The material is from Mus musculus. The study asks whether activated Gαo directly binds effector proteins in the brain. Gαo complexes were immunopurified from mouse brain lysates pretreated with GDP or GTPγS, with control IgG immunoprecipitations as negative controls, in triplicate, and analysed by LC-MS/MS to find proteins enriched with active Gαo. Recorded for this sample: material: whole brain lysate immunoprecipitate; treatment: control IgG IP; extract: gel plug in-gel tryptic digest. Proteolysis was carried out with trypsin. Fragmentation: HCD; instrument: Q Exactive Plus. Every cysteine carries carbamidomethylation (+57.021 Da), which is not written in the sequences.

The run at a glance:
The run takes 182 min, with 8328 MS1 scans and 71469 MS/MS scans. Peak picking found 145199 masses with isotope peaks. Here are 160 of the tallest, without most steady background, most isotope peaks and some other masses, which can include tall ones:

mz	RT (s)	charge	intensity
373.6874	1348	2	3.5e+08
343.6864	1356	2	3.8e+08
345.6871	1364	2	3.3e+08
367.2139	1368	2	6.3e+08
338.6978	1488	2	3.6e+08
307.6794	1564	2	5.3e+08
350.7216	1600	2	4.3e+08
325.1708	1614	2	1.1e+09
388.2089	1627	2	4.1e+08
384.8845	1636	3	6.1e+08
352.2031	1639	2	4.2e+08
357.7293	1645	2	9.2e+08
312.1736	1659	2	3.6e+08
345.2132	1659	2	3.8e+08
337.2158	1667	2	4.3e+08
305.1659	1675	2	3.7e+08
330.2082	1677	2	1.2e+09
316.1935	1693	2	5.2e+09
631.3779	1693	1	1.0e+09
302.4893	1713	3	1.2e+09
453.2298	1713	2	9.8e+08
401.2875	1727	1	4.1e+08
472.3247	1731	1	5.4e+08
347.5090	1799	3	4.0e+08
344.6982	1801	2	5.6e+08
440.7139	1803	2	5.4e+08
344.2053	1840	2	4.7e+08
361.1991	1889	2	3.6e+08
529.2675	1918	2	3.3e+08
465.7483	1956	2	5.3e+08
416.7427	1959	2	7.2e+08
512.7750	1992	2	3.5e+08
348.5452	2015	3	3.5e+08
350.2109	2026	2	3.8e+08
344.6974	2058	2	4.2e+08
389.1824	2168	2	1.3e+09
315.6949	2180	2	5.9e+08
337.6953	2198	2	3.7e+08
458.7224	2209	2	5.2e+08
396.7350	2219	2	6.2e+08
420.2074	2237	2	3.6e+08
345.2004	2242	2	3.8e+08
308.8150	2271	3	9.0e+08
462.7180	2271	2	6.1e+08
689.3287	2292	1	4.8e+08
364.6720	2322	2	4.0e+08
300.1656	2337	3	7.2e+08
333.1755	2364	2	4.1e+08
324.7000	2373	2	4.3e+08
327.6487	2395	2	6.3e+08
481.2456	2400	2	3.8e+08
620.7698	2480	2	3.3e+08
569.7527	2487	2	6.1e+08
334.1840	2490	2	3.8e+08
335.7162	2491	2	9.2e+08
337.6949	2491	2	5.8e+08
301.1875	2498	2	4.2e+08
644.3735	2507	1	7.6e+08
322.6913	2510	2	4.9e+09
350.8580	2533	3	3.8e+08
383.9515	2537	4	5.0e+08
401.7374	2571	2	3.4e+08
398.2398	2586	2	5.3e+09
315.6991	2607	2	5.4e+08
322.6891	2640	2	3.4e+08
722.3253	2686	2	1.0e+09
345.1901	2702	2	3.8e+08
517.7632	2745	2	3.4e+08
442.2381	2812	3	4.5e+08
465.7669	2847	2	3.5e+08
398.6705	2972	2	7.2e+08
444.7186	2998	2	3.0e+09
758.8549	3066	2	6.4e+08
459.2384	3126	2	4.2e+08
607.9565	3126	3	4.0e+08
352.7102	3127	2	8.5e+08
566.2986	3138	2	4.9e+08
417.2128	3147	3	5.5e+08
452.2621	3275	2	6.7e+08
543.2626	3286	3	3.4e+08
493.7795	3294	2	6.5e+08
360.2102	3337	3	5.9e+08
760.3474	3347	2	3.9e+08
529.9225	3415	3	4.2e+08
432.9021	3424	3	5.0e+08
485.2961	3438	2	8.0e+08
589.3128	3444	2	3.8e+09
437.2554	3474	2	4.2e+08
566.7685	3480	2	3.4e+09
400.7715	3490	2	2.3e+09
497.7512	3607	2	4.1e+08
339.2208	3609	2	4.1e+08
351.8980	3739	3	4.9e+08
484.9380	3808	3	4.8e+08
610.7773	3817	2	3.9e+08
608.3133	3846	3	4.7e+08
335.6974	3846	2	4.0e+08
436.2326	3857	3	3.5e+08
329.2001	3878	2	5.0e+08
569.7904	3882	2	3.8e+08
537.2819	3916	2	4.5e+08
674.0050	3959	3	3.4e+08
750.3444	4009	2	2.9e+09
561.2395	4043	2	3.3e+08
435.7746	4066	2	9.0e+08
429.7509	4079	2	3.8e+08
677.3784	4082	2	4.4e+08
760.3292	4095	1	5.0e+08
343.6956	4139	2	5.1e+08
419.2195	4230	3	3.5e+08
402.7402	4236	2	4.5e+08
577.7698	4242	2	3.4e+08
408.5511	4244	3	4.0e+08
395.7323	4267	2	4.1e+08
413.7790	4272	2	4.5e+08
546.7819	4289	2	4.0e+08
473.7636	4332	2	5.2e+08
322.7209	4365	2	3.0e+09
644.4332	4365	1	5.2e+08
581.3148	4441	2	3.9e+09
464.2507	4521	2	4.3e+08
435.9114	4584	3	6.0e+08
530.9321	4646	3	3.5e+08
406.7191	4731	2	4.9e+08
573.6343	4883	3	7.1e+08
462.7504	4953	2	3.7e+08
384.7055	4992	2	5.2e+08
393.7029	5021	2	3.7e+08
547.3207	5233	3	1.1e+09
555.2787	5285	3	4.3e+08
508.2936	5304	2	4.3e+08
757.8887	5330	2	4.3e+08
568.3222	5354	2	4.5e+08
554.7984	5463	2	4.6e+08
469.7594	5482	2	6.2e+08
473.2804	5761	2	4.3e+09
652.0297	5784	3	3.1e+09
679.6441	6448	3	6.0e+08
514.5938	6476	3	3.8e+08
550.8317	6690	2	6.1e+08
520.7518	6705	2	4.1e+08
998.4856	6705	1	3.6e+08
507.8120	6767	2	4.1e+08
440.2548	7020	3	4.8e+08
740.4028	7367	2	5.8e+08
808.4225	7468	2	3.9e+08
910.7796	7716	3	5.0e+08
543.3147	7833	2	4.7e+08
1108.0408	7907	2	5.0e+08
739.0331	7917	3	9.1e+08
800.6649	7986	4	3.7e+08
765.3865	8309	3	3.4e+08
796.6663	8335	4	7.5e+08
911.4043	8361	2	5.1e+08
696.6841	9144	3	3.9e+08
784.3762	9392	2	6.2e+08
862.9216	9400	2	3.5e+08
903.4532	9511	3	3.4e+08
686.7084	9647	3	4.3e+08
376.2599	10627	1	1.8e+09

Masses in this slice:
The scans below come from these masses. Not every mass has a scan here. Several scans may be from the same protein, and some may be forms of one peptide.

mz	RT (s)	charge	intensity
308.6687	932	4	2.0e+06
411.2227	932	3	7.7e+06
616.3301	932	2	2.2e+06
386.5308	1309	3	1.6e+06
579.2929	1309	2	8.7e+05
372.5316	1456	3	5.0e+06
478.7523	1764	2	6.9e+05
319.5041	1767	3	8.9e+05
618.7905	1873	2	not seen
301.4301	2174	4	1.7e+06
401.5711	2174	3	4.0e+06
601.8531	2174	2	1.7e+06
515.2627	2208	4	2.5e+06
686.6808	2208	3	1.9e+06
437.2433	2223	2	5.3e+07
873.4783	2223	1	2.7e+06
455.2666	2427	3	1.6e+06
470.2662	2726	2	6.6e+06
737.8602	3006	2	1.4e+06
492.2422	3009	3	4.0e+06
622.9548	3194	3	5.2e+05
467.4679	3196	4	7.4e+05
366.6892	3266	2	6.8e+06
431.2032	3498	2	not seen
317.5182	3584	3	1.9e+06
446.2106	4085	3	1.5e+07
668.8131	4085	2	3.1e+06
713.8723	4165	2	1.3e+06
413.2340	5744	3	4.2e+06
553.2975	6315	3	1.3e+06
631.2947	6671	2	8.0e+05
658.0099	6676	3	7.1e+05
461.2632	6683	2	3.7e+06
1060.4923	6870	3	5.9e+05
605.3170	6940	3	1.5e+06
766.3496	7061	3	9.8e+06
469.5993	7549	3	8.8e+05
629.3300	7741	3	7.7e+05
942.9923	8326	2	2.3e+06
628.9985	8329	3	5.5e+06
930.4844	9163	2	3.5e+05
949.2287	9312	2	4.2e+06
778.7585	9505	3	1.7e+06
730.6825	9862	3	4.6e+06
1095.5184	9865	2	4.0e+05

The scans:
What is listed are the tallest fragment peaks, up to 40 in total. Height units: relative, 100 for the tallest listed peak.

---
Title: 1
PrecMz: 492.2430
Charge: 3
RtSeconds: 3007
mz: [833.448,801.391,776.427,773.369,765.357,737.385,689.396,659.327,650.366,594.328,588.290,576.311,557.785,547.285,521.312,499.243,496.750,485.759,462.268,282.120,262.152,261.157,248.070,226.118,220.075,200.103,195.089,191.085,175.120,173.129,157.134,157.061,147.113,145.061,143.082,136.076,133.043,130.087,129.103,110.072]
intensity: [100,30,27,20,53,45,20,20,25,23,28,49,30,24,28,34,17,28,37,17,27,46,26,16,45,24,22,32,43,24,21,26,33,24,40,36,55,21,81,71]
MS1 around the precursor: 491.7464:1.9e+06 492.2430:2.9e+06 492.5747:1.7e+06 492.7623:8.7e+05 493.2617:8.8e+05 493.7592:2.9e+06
Possible peptides:
* CSISGHGSLNSISR | 0.99
Assigned peaks:
110.072	immonium H
133.043	a1
145.061	internal SG
175.120	y1
195.089	internal GH
220.075	a2
248.070	b2
262.152	y2
282.120	internal SGH
462.268	y4
485.759	y9++
557.785	y11++
576.311	y5
689.396	y6
776.427	y7
833.448	y8

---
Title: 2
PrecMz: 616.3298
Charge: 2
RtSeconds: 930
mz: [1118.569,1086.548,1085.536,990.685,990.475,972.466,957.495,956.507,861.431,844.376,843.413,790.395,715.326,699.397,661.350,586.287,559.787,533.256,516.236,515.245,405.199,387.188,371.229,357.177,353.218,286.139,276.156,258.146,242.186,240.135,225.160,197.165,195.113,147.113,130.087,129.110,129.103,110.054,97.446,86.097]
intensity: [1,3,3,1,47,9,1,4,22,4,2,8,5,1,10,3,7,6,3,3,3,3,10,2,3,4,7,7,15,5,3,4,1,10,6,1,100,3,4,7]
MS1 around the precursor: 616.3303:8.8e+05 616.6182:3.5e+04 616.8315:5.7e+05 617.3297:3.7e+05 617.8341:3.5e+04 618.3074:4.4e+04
Possible peptides:
* LKEAEKQEEK | 0.99
Assigned peaks:
86.097	immonium L/I
129.103	y1-H2O
130.087	y1-NH3
147.113	y1
225.160	b2-NH3
242.186	b2
258.146	y2-H2O
276.156	y2
353.218	b3-H2O
371.229	b3
387.188	y3-H2O
405.199	y3
515.245	y4-H2O
516.236	y4-NH3
533.256	y4
559.787	y9++
661.350	y5
699.397	b6
790.395	y6
843.413	y7-H2O
861.431	y7
956.507	b8
972.466	y8-H2O
990.475	y8
1118.569	y9

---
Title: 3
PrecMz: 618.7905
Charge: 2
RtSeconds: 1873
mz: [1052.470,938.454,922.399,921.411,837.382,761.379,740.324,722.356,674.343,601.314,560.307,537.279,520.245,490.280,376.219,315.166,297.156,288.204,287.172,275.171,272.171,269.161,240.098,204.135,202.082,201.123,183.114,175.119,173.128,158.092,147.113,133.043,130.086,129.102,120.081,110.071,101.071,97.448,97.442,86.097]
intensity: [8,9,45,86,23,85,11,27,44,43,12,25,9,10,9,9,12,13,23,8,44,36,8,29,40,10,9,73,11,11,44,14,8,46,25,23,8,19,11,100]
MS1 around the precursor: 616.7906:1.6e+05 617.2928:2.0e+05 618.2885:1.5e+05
Possible peptides:
* GGSLCSGGPSTAGK at M+1 | 0.99
Assigned peaks:
86.097	immonium L/I
129.102	y1-H2O
130.086	y1-NH3
133.043	immonium C(cam)
147.113	y1
173.128	internal SL-CO
183.114	internal SL-H2O
201.123	internal SL
202.082	b3
204.135	y2
275.171	y3
287.172	a4
297.156	b4-H2O
315.166	b4
376.219	y4
560.307	y6
674.343	y8
761.379	y9
921.411	y10

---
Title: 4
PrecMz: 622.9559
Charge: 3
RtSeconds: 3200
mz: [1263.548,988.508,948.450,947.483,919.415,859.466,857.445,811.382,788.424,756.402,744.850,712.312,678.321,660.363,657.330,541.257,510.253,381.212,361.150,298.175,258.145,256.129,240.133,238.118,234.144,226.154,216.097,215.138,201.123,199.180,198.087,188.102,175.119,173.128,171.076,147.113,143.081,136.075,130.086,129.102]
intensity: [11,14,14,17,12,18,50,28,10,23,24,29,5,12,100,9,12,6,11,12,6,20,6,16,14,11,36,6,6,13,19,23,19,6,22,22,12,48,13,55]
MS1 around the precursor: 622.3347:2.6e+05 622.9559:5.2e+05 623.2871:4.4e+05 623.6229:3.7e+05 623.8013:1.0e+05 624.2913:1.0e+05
Possible peptides:
* NTYPKDEAHVSDEFSK | 0.99
Assigned peaks:
129.102	y1-H2O
130.086	y1-NH3
136.075	immonium Y
147.113	y1
188.102	a2
198.087	b2-H2O
216.097	b2
226.154	internal PK
234.144	y2
361.150	b3-H2O
381.212	y3
510.253	y4
541.257	internal PKDEA
678.321	internal PKDEAH
712.312	y6
744.850	y13++
811.382	y7
919.415	b8
1263.548	y11

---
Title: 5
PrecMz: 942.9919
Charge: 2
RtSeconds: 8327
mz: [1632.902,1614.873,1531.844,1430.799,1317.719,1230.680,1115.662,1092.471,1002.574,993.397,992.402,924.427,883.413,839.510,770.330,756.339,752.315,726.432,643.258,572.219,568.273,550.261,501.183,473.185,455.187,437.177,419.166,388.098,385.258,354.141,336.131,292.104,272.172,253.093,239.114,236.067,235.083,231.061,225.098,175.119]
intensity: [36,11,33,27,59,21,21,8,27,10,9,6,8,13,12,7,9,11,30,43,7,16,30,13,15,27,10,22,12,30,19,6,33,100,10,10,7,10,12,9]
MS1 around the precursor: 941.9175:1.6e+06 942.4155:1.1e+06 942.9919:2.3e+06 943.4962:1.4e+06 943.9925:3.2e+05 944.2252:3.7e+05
Possible peptides:
* DHTTLSDIYLNNIIPR | 0.99
Assigned peaks:
175.119	y1
225.098	a2
235.083	b2-H2O
239.114	internal HT
253.093	b2
272.172	y2
336.131	b3-H2O
354.141	b3
385.258	y3
437.177	b4-H2O
455.187	b4
550.261	b5-H2O
568.273	b5
726.432	y6
752.315	b7-H2O
770.330	b7
839.510	y7
883.413	b8
1002.574	y8
1115.662	y9
1230.680	y10
1317.719	y11
1430.799	y12
1531.844	y13
1614.873	y14-H2O
1632.902	y14

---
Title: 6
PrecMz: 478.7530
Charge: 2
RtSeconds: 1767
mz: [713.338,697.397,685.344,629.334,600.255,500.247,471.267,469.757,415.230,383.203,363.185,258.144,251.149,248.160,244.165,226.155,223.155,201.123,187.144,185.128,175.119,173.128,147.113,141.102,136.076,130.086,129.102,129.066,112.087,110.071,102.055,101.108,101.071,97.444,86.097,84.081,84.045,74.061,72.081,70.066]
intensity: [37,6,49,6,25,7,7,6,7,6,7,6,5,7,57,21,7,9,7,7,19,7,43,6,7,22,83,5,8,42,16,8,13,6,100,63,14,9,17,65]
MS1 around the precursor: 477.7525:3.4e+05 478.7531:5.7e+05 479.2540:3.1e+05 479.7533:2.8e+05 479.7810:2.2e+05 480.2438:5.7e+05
Possible peptides:
* RPEGCLPK | 0.98
Assigned peaks:
70.066	immonium P
84.045	immonium E-H2O
84.081	immonium K-NH3
86.097	immonium L/I
101.108	immonium K
102.055	immonium E
112.087	immonium R-NH3
129.102	y1-H2O
130.086	y1-NH3
147.113	y1
226.155	y2-H2O
244.165	y2
383.203	b3
600.255	b5
685.344	a6
713.338	b6

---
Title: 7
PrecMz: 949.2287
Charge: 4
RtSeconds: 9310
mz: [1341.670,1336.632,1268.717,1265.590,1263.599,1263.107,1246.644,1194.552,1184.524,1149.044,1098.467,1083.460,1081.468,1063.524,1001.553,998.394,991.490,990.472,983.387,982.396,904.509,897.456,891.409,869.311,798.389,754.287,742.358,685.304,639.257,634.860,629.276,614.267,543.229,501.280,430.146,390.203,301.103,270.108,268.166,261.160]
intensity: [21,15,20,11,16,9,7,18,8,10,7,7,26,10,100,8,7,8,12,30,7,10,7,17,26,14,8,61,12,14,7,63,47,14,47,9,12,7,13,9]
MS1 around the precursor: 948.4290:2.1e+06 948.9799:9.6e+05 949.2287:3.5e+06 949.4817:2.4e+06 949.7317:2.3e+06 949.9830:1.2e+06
Possible peptides: unknown

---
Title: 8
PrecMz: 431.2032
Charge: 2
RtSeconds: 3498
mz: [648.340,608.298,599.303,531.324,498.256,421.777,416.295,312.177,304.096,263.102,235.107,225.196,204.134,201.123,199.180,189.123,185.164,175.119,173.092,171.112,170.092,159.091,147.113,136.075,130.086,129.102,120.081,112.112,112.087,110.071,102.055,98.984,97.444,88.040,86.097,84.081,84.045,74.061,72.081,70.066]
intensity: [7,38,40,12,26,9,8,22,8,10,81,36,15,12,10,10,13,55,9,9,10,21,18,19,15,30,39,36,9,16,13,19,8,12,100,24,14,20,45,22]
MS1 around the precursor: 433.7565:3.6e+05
Possible peptides: not identified

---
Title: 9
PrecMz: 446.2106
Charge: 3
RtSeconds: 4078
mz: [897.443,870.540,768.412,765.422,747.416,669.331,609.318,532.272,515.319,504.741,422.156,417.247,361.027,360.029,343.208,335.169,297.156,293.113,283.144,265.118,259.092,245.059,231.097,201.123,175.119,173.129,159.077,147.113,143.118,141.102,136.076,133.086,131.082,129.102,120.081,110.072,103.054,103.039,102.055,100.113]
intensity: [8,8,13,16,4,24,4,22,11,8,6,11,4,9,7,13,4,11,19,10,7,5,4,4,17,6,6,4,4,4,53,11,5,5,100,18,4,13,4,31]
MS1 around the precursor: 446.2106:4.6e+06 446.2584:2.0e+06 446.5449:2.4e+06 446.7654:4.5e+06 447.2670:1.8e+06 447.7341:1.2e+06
Possible peptides:
* FYEEVHDLER | 0.99
Assigned peaks:
102.055	immonium E
110.072	immonium H
120.081	immonium F
136.076	immonium Y
175.119	y1
231.097	internal EE-CO
259.092	internal EE
265.118	internal YE-CO
283.144	a2
293.113	internal YE
335.169	y5++
417.247	y3
422.156	internal YEE
504.741	y8-H2O++
532.272	y4
669.331	y5
897.443	y7

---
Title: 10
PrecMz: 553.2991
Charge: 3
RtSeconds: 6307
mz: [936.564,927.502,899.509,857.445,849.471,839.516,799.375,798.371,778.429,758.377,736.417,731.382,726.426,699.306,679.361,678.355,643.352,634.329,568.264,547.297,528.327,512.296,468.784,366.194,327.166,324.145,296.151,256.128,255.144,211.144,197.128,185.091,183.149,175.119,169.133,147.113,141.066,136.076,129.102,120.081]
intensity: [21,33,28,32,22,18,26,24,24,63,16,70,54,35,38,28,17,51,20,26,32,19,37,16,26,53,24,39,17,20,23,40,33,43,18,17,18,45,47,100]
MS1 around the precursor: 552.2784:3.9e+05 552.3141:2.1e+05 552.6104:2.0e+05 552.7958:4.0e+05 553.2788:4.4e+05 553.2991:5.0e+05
Possible peptides:
* ADFQLRPVPSGFAPR | 0.90
Assigned peaks:
120.081	immonium F
175.119	y1
255.144	y2-NH3
366.194	b6++
547.297	y5
634.329	y6
731.382	b6
736.417	y13++
899.509	a8
927.502	b8

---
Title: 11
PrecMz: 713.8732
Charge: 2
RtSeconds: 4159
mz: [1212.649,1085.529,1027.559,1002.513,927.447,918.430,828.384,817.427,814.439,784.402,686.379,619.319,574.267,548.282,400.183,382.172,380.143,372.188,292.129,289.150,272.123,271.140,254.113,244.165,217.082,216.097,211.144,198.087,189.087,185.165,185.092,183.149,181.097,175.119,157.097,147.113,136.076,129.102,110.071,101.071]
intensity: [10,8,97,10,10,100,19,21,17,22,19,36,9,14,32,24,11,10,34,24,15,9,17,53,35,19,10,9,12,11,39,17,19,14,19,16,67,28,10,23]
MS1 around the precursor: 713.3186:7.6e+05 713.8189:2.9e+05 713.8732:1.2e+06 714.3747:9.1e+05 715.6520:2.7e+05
Possible peptides:
* PSSQPIMSQNLPK | 0.99
Assigned peaks:
101.071	immonium Q
129.102	y1-H2O
147.113	y1
157.097	a2
185.092	b2
244.165	y2
254.113	b3-H2O
272.123	b3
372.188	a4
382.172	b4-H2O
400.183	b4
686.379	y6
817.427	y7
828.384	b8
1027.559	y9

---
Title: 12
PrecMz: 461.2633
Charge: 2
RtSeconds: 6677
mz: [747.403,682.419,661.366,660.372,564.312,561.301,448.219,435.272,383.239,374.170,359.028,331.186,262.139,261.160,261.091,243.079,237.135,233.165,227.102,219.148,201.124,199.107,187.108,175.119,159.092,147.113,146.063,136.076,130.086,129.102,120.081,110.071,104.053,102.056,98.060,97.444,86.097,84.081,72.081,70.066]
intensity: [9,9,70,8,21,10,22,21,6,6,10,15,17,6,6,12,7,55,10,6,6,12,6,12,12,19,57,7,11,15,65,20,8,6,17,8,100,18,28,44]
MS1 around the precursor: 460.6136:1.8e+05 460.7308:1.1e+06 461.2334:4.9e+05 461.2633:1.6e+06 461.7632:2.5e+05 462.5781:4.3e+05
Possible peptides:
* FIPEFIR | 0.35
Assigned peaks:
70.066	immonium P
86.097	immonium L/I
102.056	immonium E
120.081	immonium F
175.119	y1
199.107	internal PE-CO
227.102	internal PE
233.165	a2
261.160	b2
331.186	y5++
374.170	internal PEF
435.272	y3
564.312	y4
661.366	y5
747.403	b6

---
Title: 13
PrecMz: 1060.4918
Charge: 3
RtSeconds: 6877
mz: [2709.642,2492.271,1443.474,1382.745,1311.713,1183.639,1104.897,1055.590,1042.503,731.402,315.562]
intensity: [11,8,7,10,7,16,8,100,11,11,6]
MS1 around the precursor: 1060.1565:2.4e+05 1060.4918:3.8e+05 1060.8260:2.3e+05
Possible peptides:
* FEFQPHMGDM[Oxidation]ASQLCAQQPVQSELVQR at M+2 | 0.30
* FEFQPHM[Oxidation]GDMASQLCAQQPVQSELVQR at M+2 | 0.30
Localization is not certain.
Assigned peaks under the best match:
731.402	y6
1055.590	y9
1183.639	y10
1311.713	y11
1382.745	y12

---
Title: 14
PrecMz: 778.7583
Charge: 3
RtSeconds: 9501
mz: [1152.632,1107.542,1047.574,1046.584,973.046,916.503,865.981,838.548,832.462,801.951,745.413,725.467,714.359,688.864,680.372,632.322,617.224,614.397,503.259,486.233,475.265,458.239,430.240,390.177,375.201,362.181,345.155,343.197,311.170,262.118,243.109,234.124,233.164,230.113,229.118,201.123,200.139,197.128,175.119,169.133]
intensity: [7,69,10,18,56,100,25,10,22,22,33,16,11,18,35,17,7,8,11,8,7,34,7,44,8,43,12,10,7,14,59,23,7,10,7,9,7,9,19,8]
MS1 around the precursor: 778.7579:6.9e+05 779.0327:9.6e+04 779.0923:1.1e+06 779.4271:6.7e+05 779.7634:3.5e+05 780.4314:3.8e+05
Possible peptides:
* GANFITQILLRPGASDLTGSFR | 0.99
Assigned peaks:
175.119	y1
201.123	internal DL-CO
229.118	internal DL
230.113	internal TQ
234.124	internal NF-CO
243.109	b3
262.118	internal NF
343.197	internal ITQ
362.181	a4
375.201	internal NFI
390.177	b4
475.265	a5
486.233	b5-NH3
503.259	b5
632.322	y12++
680.372	y6
688.864	y13++
714.359	b7-H2O
745.413	y14++
801.951	y15++
865.981	y16++
916.503	y17++
973.046	y18++
1046.584	y19++
1107.542	y11

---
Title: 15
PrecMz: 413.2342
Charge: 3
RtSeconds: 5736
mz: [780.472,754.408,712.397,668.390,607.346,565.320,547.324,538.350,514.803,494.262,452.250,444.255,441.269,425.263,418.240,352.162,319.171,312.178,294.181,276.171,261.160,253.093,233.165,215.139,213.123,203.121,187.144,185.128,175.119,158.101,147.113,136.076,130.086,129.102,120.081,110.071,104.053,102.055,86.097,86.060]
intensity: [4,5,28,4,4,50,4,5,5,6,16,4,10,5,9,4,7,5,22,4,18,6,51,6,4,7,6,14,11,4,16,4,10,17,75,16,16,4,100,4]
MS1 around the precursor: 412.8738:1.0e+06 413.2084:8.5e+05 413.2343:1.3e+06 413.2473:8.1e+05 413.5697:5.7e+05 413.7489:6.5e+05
Possible peptides:
* TNLELELIHR | 0.95
Assigned peaks:
86.097	immonium L/I
102.055	immonium E
110.071	immonium H
175.119	y1
261.160	y4-NH3++
312.178	y2
425.263	y3
538.350	y4
780.472	y6

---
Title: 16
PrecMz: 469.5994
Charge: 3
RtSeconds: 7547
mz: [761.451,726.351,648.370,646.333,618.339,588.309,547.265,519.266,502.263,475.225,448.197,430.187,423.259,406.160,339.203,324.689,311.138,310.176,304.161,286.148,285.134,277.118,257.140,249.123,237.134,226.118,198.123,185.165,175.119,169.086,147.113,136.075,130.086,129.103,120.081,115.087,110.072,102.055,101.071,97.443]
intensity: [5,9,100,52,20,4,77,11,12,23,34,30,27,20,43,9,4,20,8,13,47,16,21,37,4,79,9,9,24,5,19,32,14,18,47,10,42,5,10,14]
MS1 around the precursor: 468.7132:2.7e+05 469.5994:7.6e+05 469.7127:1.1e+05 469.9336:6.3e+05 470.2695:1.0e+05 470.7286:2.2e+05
Possible peptides:
* HFYVVIPQIYK | 0.99
Assigned peaks:
101.071	immonium Q
110.072	immonium H
120.081	immonium F
129.103	y1-H2O
130.086	y1-NH3
136.075	immonium Y
147.113	y1
198.123	internal PQ-CO
226.118	internal PQ
257.140	a2
285.134	b2
310.176	y2
311.138	internal FY
324.689	y5++
339.203	internal IPQ
423.259	y3
430.187	b3-H2O
448.197	b3
502.263	internal PQIY
547.265	b4
618.339	a5
646.333	b5
648.370	y5
761.451	y6

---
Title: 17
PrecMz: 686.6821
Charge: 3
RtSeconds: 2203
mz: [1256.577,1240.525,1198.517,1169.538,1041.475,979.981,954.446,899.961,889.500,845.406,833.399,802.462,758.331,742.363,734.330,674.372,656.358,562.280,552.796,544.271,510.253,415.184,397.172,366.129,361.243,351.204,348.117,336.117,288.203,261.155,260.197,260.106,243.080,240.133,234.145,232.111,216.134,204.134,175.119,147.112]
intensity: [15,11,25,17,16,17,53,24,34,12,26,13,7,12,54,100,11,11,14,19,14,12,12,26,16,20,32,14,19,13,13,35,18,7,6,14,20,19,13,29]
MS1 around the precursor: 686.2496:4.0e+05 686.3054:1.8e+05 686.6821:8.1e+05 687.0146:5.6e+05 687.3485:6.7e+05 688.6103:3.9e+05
Possible peptides:
* VCAGRPTPDSQSKPSETLK | 0.99
Assigned peaks:
147.112	y1
216.134	internal SK
232.111	a2
260.106	b2
260.197	y2
361.243	y3
415.184	internal PSET
544.271	b5
552.796	y10++
656.358	y6-H2O
674.372	y6
742.363	b7
802.462	y7
889.500	y8
899.961	y17++
954.446	b9
979.981	y18++
1041.475	b10
1169.538	b11
1256.577	b12

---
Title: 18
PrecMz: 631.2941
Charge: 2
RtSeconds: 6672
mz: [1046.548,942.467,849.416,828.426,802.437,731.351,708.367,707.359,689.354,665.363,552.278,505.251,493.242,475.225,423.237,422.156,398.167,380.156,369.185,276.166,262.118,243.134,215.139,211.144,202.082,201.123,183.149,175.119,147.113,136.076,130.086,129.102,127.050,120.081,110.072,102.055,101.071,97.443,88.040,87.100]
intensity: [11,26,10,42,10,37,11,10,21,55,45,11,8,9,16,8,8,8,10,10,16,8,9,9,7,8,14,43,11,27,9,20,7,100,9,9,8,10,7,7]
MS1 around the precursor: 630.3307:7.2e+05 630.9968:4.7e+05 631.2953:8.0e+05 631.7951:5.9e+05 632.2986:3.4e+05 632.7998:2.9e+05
Possible peptides:
* GN[Deamidated]FNYIEFTR | 0.98
Assigned peaks:
102.055	immonium E
120.081	immonium F
136.076	immonium Y
175.119	y1
215.139	internal IE-CO
243.134	internal IE
262.118	internal FN
276.166	y2
423.237	y3
552.278	y4
665.363	y5
828.426	y6
942.467	y7

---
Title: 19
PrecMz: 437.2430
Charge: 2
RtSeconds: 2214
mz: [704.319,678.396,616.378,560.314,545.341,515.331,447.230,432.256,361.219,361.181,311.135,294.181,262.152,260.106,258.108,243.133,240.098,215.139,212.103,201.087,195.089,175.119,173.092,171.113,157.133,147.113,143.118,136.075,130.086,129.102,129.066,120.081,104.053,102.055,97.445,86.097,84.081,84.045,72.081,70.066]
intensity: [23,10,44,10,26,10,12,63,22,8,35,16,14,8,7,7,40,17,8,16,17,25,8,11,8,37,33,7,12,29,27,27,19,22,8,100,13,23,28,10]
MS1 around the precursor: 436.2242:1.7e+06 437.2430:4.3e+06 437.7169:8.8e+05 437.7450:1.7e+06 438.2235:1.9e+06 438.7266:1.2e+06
Possible peptides:
* EQALAVSR | 0.90
Assigned peaks:
72.081	immonium V
84.045	immonium E-H2O
86.097	immonium L/I
102.055	a1
143.118	internal AV-CO
171.113	internal AV
175.119	y1
240.098	b2-H2O
258.108	b2
262.152	y2
311.135	b3-H2O
361.219	y3
432.256	y4
545.341	y5
616.378	y6

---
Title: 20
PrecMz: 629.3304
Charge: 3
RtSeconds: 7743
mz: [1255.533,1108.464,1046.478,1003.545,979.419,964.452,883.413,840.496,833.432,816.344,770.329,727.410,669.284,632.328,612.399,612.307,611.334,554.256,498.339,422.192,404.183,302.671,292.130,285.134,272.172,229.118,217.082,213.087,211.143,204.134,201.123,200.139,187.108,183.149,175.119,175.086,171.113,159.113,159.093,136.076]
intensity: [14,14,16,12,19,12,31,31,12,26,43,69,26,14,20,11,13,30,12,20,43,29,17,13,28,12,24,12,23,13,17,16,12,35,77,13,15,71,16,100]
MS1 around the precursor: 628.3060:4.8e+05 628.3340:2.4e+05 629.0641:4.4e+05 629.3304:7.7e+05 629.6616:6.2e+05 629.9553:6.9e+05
Compared with scan 5, this peptide measures about 1.00 Da heavier. Shared peaks include that scan's b7, b8, y1 and y2. Moved by the same mass: that scan's y7 to 840.496.
Possible peptides:
* DHTTLSDIYLNN[Deamidated]IIPR | 0.65
* DHTTLSDIYLN[Deamidated]NIIPR | 0.25
Localization is not certain.
Assigned peaks under the best match:
136.076	immonium Y
175.119	y1
183.149	internal IP-CO
201.123	internal LS
211.143	internal IP
229.118	internal DI
272.172	y2
498.339	y4
727.410	y6
770.329	b7
840.496	y7
883.413	b8
1046.478	b9

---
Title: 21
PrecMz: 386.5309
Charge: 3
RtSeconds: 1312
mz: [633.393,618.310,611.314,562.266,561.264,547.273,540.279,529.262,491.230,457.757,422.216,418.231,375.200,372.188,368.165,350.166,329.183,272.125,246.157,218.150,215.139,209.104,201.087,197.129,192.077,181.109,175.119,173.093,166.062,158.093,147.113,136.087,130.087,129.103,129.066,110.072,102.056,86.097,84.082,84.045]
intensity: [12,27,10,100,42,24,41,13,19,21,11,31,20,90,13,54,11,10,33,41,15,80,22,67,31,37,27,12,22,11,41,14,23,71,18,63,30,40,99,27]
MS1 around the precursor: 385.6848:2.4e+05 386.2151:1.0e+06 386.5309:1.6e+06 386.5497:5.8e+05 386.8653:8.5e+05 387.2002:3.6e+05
Possible peptides:
* KGDAPAAEAEAK | 0.99
Assigned peaks:
84.045	immonium E-H2O
84.082	immonium K-NH3
102.056	immonium E
129.103	y1-H2O
130.087	y1-NH3
147.113	y1
218.150	y2
272.125	internal AAE
329.183	y3-H2O
372.188	b4
418.231	y4
529.262	y5-H2O
540.279	b6
547.273	y5
611.314	b7
618.310	y6

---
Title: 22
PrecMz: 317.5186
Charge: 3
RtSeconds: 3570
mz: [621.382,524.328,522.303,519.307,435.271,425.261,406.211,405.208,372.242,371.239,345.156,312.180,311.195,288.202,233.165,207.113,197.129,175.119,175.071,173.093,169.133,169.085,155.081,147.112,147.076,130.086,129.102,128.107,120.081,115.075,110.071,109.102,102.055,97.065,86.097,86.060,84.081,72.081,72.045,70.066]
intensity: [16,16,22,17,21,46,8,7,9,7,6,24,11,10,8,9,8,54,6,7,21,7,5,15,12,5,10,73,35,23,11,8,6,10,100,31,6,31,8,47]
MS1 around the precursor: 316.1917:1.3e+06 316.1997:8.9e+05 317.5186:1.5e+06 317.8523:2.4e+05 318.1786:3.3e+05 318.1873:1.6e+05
Possible peptides: no reliable match

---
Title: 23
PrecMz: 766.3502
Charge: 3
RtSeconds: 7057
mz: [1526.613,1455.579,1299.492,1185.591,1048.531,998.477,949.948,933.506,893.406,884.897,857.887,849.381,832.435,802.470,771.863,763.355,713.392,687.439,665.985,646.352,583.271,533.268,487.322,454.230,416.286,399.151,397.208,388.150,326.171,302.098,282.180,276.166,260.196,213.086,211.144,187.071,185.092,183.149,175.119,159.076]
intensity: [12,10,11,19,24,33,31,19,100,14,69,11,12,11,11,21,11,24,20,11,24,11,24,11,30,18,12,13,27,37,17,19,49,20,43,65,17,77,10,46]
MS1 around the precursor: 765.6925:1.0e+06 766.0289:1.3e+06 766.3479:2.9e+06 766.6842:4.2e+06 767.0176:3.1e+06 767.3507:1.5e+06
Possible peptides:
* GEDPLAGDQNDHDMDSIAGVLK | 0.99
Assigned peaks:
159.076	a2
183.149	internal PL-CO
185.092	internal DP-CO
187.071	b2
211.144	internal PL
213.086	internal DP
260.196	y2
282.180	internal PLA
302.098	b3
326.171	internal DPL
397.208	internal DPLA
399.151	b4
416.286	y4
454.230	internal PLAGD
487.322	y5
583.271	b6
665.985	y19+++
687.439	y7
763.355	y14-NH3++
771.863	y14++
802.470	y8
849.381	y16-NH3++
857.887	y16++
884.897	y17-NH3++
893.406	y17++
933.506	y9
949.948	y18++
998.477	y19++
1048.531	y10
1185.591	y11

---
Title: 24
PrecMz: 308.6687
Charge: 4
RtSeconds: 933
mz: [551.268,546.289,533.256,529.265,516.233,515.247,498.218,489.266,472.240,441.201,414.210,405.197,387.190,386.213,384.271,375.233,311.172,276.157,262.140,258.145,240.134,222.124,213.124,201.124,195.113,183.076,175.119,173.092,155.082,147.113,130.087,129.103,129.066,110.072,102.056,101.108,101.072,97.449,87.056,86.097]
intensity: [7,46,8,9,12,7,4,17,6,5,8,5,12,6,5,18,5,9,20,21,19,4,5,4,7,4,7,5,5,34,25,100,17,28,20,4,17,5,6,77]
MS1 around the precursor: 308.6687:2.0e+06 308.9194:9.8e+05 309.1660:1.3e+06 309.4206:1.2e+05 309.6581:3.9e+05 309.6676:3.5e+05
The same neutral mass as scan 2, in a different charge state and at about the same time. The peaks in common include scan 2's y1, y2, y3 and y4.
Possible peptides:
* LKEAEKQEEK | 0.90
Assigned peaks:
86.097	immonium L/I
101.072	immonium Q
101.108	immonium K
102.056	immonium E
129.103	y1-H2O
130.087	y1-NH3
147.113	y1
213.124	b4-NH3++
258.145	y2-H2O
276.157	y2
387.190	y3-H2O
405.197	y3
515.247	y4-H2O
516.233	y4-NH3
533.256	y4
551.268	y9-NH3++

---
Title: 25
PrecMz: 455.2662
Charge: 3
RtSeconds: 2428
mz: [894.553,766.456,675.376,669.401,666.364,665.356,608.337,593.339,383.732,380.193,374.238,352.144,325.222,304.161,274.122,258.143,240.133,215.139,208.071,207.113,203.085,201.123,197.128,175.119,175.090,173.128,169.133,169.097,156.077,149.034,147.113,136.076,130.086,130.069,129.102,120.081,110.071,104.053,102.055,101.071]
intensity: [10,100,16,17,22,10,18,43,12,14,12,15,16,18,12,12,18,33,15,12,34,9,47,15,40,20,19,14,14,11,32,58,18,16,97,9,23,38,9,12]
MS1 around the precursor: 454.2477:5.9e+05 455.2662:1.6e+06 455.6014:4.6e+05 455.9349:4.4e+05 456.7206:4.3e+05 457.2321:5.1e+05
Possible peptides:
* MAAPVKPPATRPK | 0.99
Assigned peaks:
104.053	immonium M
129.102	y1-H2O
130.086	y1-NH3
147.113	y1
175.090	a2
203.085	b2
240.133	internal AAP
274.122	b3
325.222	internal PVK
383.732	y7++
669.401	y6
766.456	y7
894.553	y8

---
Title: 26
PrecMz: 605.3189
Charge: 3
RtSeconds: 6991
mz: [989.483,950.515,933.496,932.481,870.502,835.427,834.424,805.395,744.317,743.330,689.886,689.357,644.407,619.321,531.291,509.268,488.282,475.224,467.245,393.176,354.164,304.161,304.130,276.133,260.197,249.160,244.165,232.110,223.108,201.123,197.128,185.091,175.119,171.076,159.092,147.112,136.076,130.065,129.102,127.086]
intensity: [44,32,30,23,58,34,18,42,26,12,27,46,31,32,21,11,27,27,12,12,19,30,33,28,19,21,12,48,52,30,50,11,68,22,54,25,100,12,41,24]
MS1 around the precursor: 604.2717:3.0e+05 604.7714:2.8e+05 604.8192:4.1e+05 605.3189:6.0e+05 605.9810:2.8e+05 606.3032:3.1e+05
Possible peptides: unidentified

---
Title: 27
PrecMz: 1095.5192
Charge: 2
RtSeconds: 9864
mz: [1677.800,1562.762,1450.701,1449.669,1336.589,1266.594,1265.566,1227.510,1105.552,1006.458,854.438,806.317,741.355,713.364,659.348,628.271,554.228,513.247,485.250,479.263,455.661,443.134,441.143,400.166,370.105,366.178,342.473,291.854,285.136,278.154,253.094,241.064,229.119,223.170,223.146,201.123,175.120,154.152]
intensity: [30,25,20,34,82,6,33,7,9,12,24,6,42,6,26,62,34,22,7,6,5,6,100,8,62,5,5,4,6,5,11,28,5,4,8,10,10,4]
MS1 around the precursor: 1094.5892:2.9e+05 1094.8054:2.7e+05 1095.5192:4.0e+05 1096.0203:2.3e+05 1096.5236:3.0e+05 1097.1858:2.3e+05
Possible peptides:
* DIFHDLIACVTMDNLQER | 0.99
Assigned peaks:
175.120	y1
201.123	a2
229.119	b2
253.094	internal HD
285.136	internal FH
366.178	internal HDL
479.263	internal HDLI
485.250	a4
513.247	b4
628.271	b5
659.348	y5
713.364	a6
741.355	b6
854.438	b7
1006.458	y8
1105.552	y9
1265.566	y10
1336.589	y11
1449.669	y12
1562.762	y13
1677.800	y14

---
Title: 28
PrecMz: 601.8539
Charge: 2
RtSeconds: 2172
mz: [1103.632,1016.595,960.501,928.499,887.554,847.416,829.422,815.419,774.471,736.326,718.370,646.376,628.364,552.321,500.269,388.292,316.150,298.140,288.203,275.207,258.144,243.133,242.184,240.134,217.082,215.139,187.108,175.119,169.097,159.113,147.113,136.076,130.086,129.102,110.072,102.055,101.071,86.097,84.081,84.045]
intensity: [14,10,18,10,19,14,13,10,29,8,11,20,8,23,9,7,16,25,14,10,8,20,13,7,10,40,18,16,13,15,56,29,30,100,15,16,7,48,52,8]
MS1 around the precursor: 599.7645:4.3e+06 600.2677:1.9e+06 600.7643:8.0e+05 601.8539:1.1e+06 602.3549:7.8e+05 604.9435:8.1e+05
Possible peptides:
* VSELKEELKK | 0.99
Assigned peaks:
84.045	immonium E-H2O
84.081	immonium K-NH3
86.097	immonium L/I
102.055	immonium E
129.102	y1-H2O
130.086	y1-NH3
147.113	y1
159.113	a2
169.097	b2-H2O
187.108	b2
215.139	internal EL-CO
217.082	internal SE
240.134	internal KE-H2O
242.184	internal LK
243.133	internal EL
258.144	internal KE
275.207	y2
298.140	b3-H2O
316.150	b3
388.292	y3
500.269	internal ELKE
552.321	y9++
628.364	y5-H2O
646.376	y5
774.471	y6
815.419	b7
887.554	y7
928.499	b8
1016.595	y8
1103.632	y9

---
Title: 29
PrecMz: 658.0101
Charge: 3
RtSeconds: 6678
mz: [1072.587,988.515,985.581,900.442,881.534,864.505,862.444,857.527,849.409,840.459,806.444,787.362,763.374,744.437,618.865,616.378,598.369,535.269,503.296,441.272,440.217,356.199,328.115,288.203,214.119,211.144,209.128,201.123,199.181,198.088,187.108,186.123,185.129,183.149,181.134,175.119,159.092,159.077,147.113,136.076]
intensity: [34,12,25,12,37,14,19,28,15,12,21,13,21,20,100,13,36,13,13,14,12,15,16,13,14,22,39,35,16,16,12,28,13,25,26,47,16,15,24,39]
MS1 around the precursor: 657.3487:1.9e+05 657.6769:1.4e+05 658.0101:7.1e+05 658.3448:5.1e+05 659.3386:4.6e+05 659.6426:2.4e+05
Possible peptides:
* [Acetyl]-KQDSSQAIPLVVESCIR | 0.30
Assigned peaks:
175.119	y1
288.203	y2
535.269	y4
763.374	y6
787.362	b7
862.444	y7
900.442	b8
1072.587	y9

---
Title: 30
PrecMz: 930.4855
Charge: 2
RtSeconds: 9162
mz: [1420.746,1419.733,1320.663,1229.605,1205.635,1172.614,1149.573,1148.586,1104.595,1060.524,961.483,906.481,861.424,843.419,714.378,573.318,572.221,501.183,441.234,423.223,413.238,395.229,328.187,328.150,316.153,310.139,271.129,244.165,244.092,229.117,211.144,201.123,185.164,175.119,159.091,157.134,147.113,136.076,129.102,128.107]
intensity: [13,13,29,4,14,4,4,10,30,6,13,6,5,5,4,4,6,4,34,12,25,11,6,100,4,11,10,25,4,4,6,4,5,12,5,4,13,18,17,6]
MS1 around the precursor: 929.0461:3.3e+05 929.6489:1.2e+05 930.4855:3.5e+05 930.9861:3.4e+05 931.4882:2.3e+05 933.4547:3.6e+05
Possible peptides:
* [Acetyl]-LDGLVDTPTGYIESLPK | 0.75
Assigned peaks:
128.107	a1
129.102	y1-H2O
136.076	immonium Y
147.113	y1
201.123	internal SL
211.144	internal LP
244.165	y2
271.129	b2
310.139	b3-H2O
328.150	b3
328.187	internal LVD
413.238	a4
423.223	b4-H2O
441.234	b4
573.318	y5
906.481	y8
1104.595	y10
1205.635	y11
1320.663	y12
1419.733	y13
1420.746	y13 13C

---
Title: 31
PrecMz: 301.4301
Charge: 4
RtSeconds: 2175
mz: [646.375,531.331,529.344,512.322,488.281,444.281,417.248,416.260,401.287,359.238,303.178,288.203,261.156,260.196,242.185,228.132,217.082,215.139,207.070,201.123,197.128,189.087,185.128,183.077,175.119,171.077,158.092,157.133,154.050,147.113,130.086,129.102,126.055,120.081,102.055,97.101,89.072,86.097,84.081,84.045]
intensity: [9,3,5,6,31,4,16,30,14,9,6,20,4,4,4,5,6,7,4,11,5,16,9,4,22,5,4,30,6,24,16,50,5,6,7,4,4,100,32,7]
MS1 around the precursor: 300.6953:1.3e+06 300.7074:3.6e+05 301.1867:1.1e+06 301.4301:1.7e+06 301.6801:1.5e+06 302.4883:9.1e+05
Possible peptides:
* VSELKEELKK | 0.90
Assigned peaks:
84.045	immonium E-H2O
84.081	immonium K-NH3
86.097	immonium L/I
102.055	immonium E
129.102	y1-H2O
130.086	y1-NH3
147.113	y1
444.281	y7++
646.375	y5

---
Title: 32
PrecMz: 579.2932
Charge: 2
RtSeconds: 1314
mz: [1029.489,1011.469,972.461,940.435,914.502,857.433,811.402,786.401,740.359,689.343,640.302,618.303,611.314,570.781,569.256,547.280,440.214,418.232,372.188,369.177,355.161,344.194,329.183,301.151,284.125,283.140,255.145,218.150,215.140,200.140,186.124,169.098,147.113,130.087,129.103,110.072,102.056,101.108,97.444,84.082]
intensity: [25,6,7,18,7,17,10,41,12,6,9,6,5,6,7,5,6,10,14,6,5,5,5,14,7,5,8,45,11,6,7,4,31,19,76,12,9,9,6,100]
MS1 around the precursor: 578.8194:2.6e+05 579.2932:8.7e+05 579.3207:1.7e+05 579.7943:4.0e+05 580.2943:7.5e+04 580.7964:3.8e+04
Same neutral mass as scan 21, at another charge and at about the same time. The peaks in common include scan 21's b4, b7, y1, y2, y4, y5 and y6.
Possible peptides:
* KGDAPAAEAEAK | 0.99
Assigned peaks:
84.082	immonium K-NH3
101.108	a1
102.056	immonium E
129.103	y1-H2O
130.087	y1-NH3
147.113	y1
169.098	b2-NH3
186.124	b2
200.140	y2-H2O
218.150	y2
283.140	b3-H2O
284.125	b3-NH3
301.151	b3
329.183	y3-H2O
344.194	a4
355.161	b4-NH3
369.177	internal PAAE
372.188	b4
418.232	y4
440.214	internal PAAEA
547.280	y5
569.256	internal PAAEAE
570.781	precursor-NH3++
611.314	b7
618.303	y6
689.343	y7
740.359	b8
786.401	y8
811.402	b9
857.433	y9
940.435	b10
972.461	y10
1011.469	b11
1029.489	y11

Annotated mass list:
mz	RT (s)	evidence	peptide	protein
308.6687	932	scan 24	LKEAEKQEEK	Srgap2 (or a close relative)
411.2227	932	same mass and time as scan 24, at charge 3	LKEAEKQEEK	Srgap2 (or a close relative)
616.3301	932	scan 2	LKEAEKQEEK	Srgap2 (or a close relative)
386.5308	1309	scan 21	KGDAPAAEAEAK	Gap43
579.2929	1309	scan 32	KGDAPAAEAEAK	Gap43
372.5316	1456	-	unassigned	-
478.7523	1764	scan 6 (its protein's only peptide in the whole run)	RPEGCLPK	Agap3 (rests on one peptide)
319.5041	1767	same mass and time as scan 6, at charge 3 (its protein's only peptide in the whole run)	RPEGCLPK	Agap3 (rests on one peptide)
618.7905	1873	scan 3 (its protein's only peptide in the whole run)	GGSLCSGGPSTAGK at M+1	Ubr3 (rests on one peptide)
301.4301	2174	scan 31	VSELKEELKK	Hnrnpu
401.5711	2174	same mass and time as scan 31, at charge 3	VSELKEELKK	Hnrnpu
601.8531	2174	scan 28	VSELKEELKK	Hnrnpu
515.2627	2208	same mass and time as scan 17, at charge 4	VCAGRPTPDSQSKPSETLK	Synj1
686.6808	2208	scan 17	VCAGRPTPDSQSKPSETLK	Synj1
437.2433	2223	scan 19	EQALAVSR	-
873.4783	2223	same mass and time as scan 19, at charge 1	EQALAVSR	-
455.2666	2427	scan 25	MAAPVKPPATRPK	Srgap2
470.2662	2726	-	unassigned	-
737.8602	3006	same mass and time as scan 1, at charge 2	CSISGHGSLNSISR	Srgap2
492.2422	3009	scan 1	CSISGHGSLNSISR	Srgap2
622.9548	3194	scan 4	NTYPKDEAHVSDEFSK	Rtn4
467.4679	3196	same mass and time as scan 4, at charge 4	NTYPKDEAHVSDEFSK	Rtn4
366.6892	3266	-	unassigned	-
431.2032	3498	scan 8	unassigned	-
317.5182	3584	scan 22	unassigned	-
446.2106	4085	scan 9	FYEEVHDLER	Nap1l1 (or a close relative)
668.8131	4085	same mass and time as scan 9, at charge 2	FYEEVHDLER	Nap1l1 (or a close relative)
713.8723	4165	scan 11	PSSQPIMSQNLPK	Srgap2
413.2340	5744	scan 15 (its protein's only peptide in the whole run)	TNLELELIHR	Ubr3 (rests on one peptide)
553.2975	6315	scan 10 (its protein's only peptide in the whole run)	ADFQLRPVPSGFAPR	Ttyh1 (rests on one peptide)
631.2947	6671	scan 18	GN[Deamidated]FNYIEFTR	Myl12b
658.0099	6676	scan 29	[Acetyl]-KQDSSQAIPLVVESCIR (only a guess)	Srgap2, if the peptide is right
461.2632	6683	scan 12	FIPEFIR (only a guess)	Dpm1, if the peptide is right
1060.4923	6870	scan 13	FEFQPHMGDM[Oxidation]ASQLCAQQPVQSELVQR at M+2 (only a guess)	Srgap2, if the peptide is right
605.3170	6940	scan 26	unassigned	-
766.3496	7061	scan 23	GEDPLAGDQNDHDMDSIAGVLK	Srgap2
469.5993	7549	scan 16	HFYVVIPQIYK	Fnbp1l
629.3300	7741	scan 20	DHTTLSDIYLNN[Deamidated]IIPR (site uncertain)	Srgap2
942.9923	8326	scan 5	DHTTLSDIYLNNIIPR	Srgap2
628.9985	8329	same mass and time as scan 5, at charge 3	DHTTLSDIYLNNIIPR	Srgap2
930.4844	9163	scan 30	[Acetyl]-LDGLVDTPTGYIESLPK (uncertain)	Nap1l1, if the peptide is right
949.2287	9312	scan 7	unassigned	-
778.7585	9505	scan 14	GANFITQILLRPGASDLTGSFR	Dpm1
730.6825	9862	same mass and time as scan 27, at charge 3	DIFHDLIACVTMDNLQER	Srgap2
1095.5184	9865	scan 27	DIFHDLIACVTMDNLQER	Srgap2

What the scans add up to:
- Scans 1, 2, 5, 11, 20, 23, 24, 25 and 27: 7 peptides of SLIT-ROBO Rho GTPase-activating protein 2 (Srgap2, Q91Z67). These scans cover residues 112-127, 181-190, 545-566, 580-597, 875-887, 893-906 and 1030-1042 of its 1071 residues. 1 of the peptides could also come from a close relative. Scans 13 and 29 may belong here too.
- Scans 3 and 15: 2 peptides of E3 ubiquitin-protein ligase UBR3 (Ubr3, Q5U430). These scans cover residues 1457-1480 of its 1889 residues.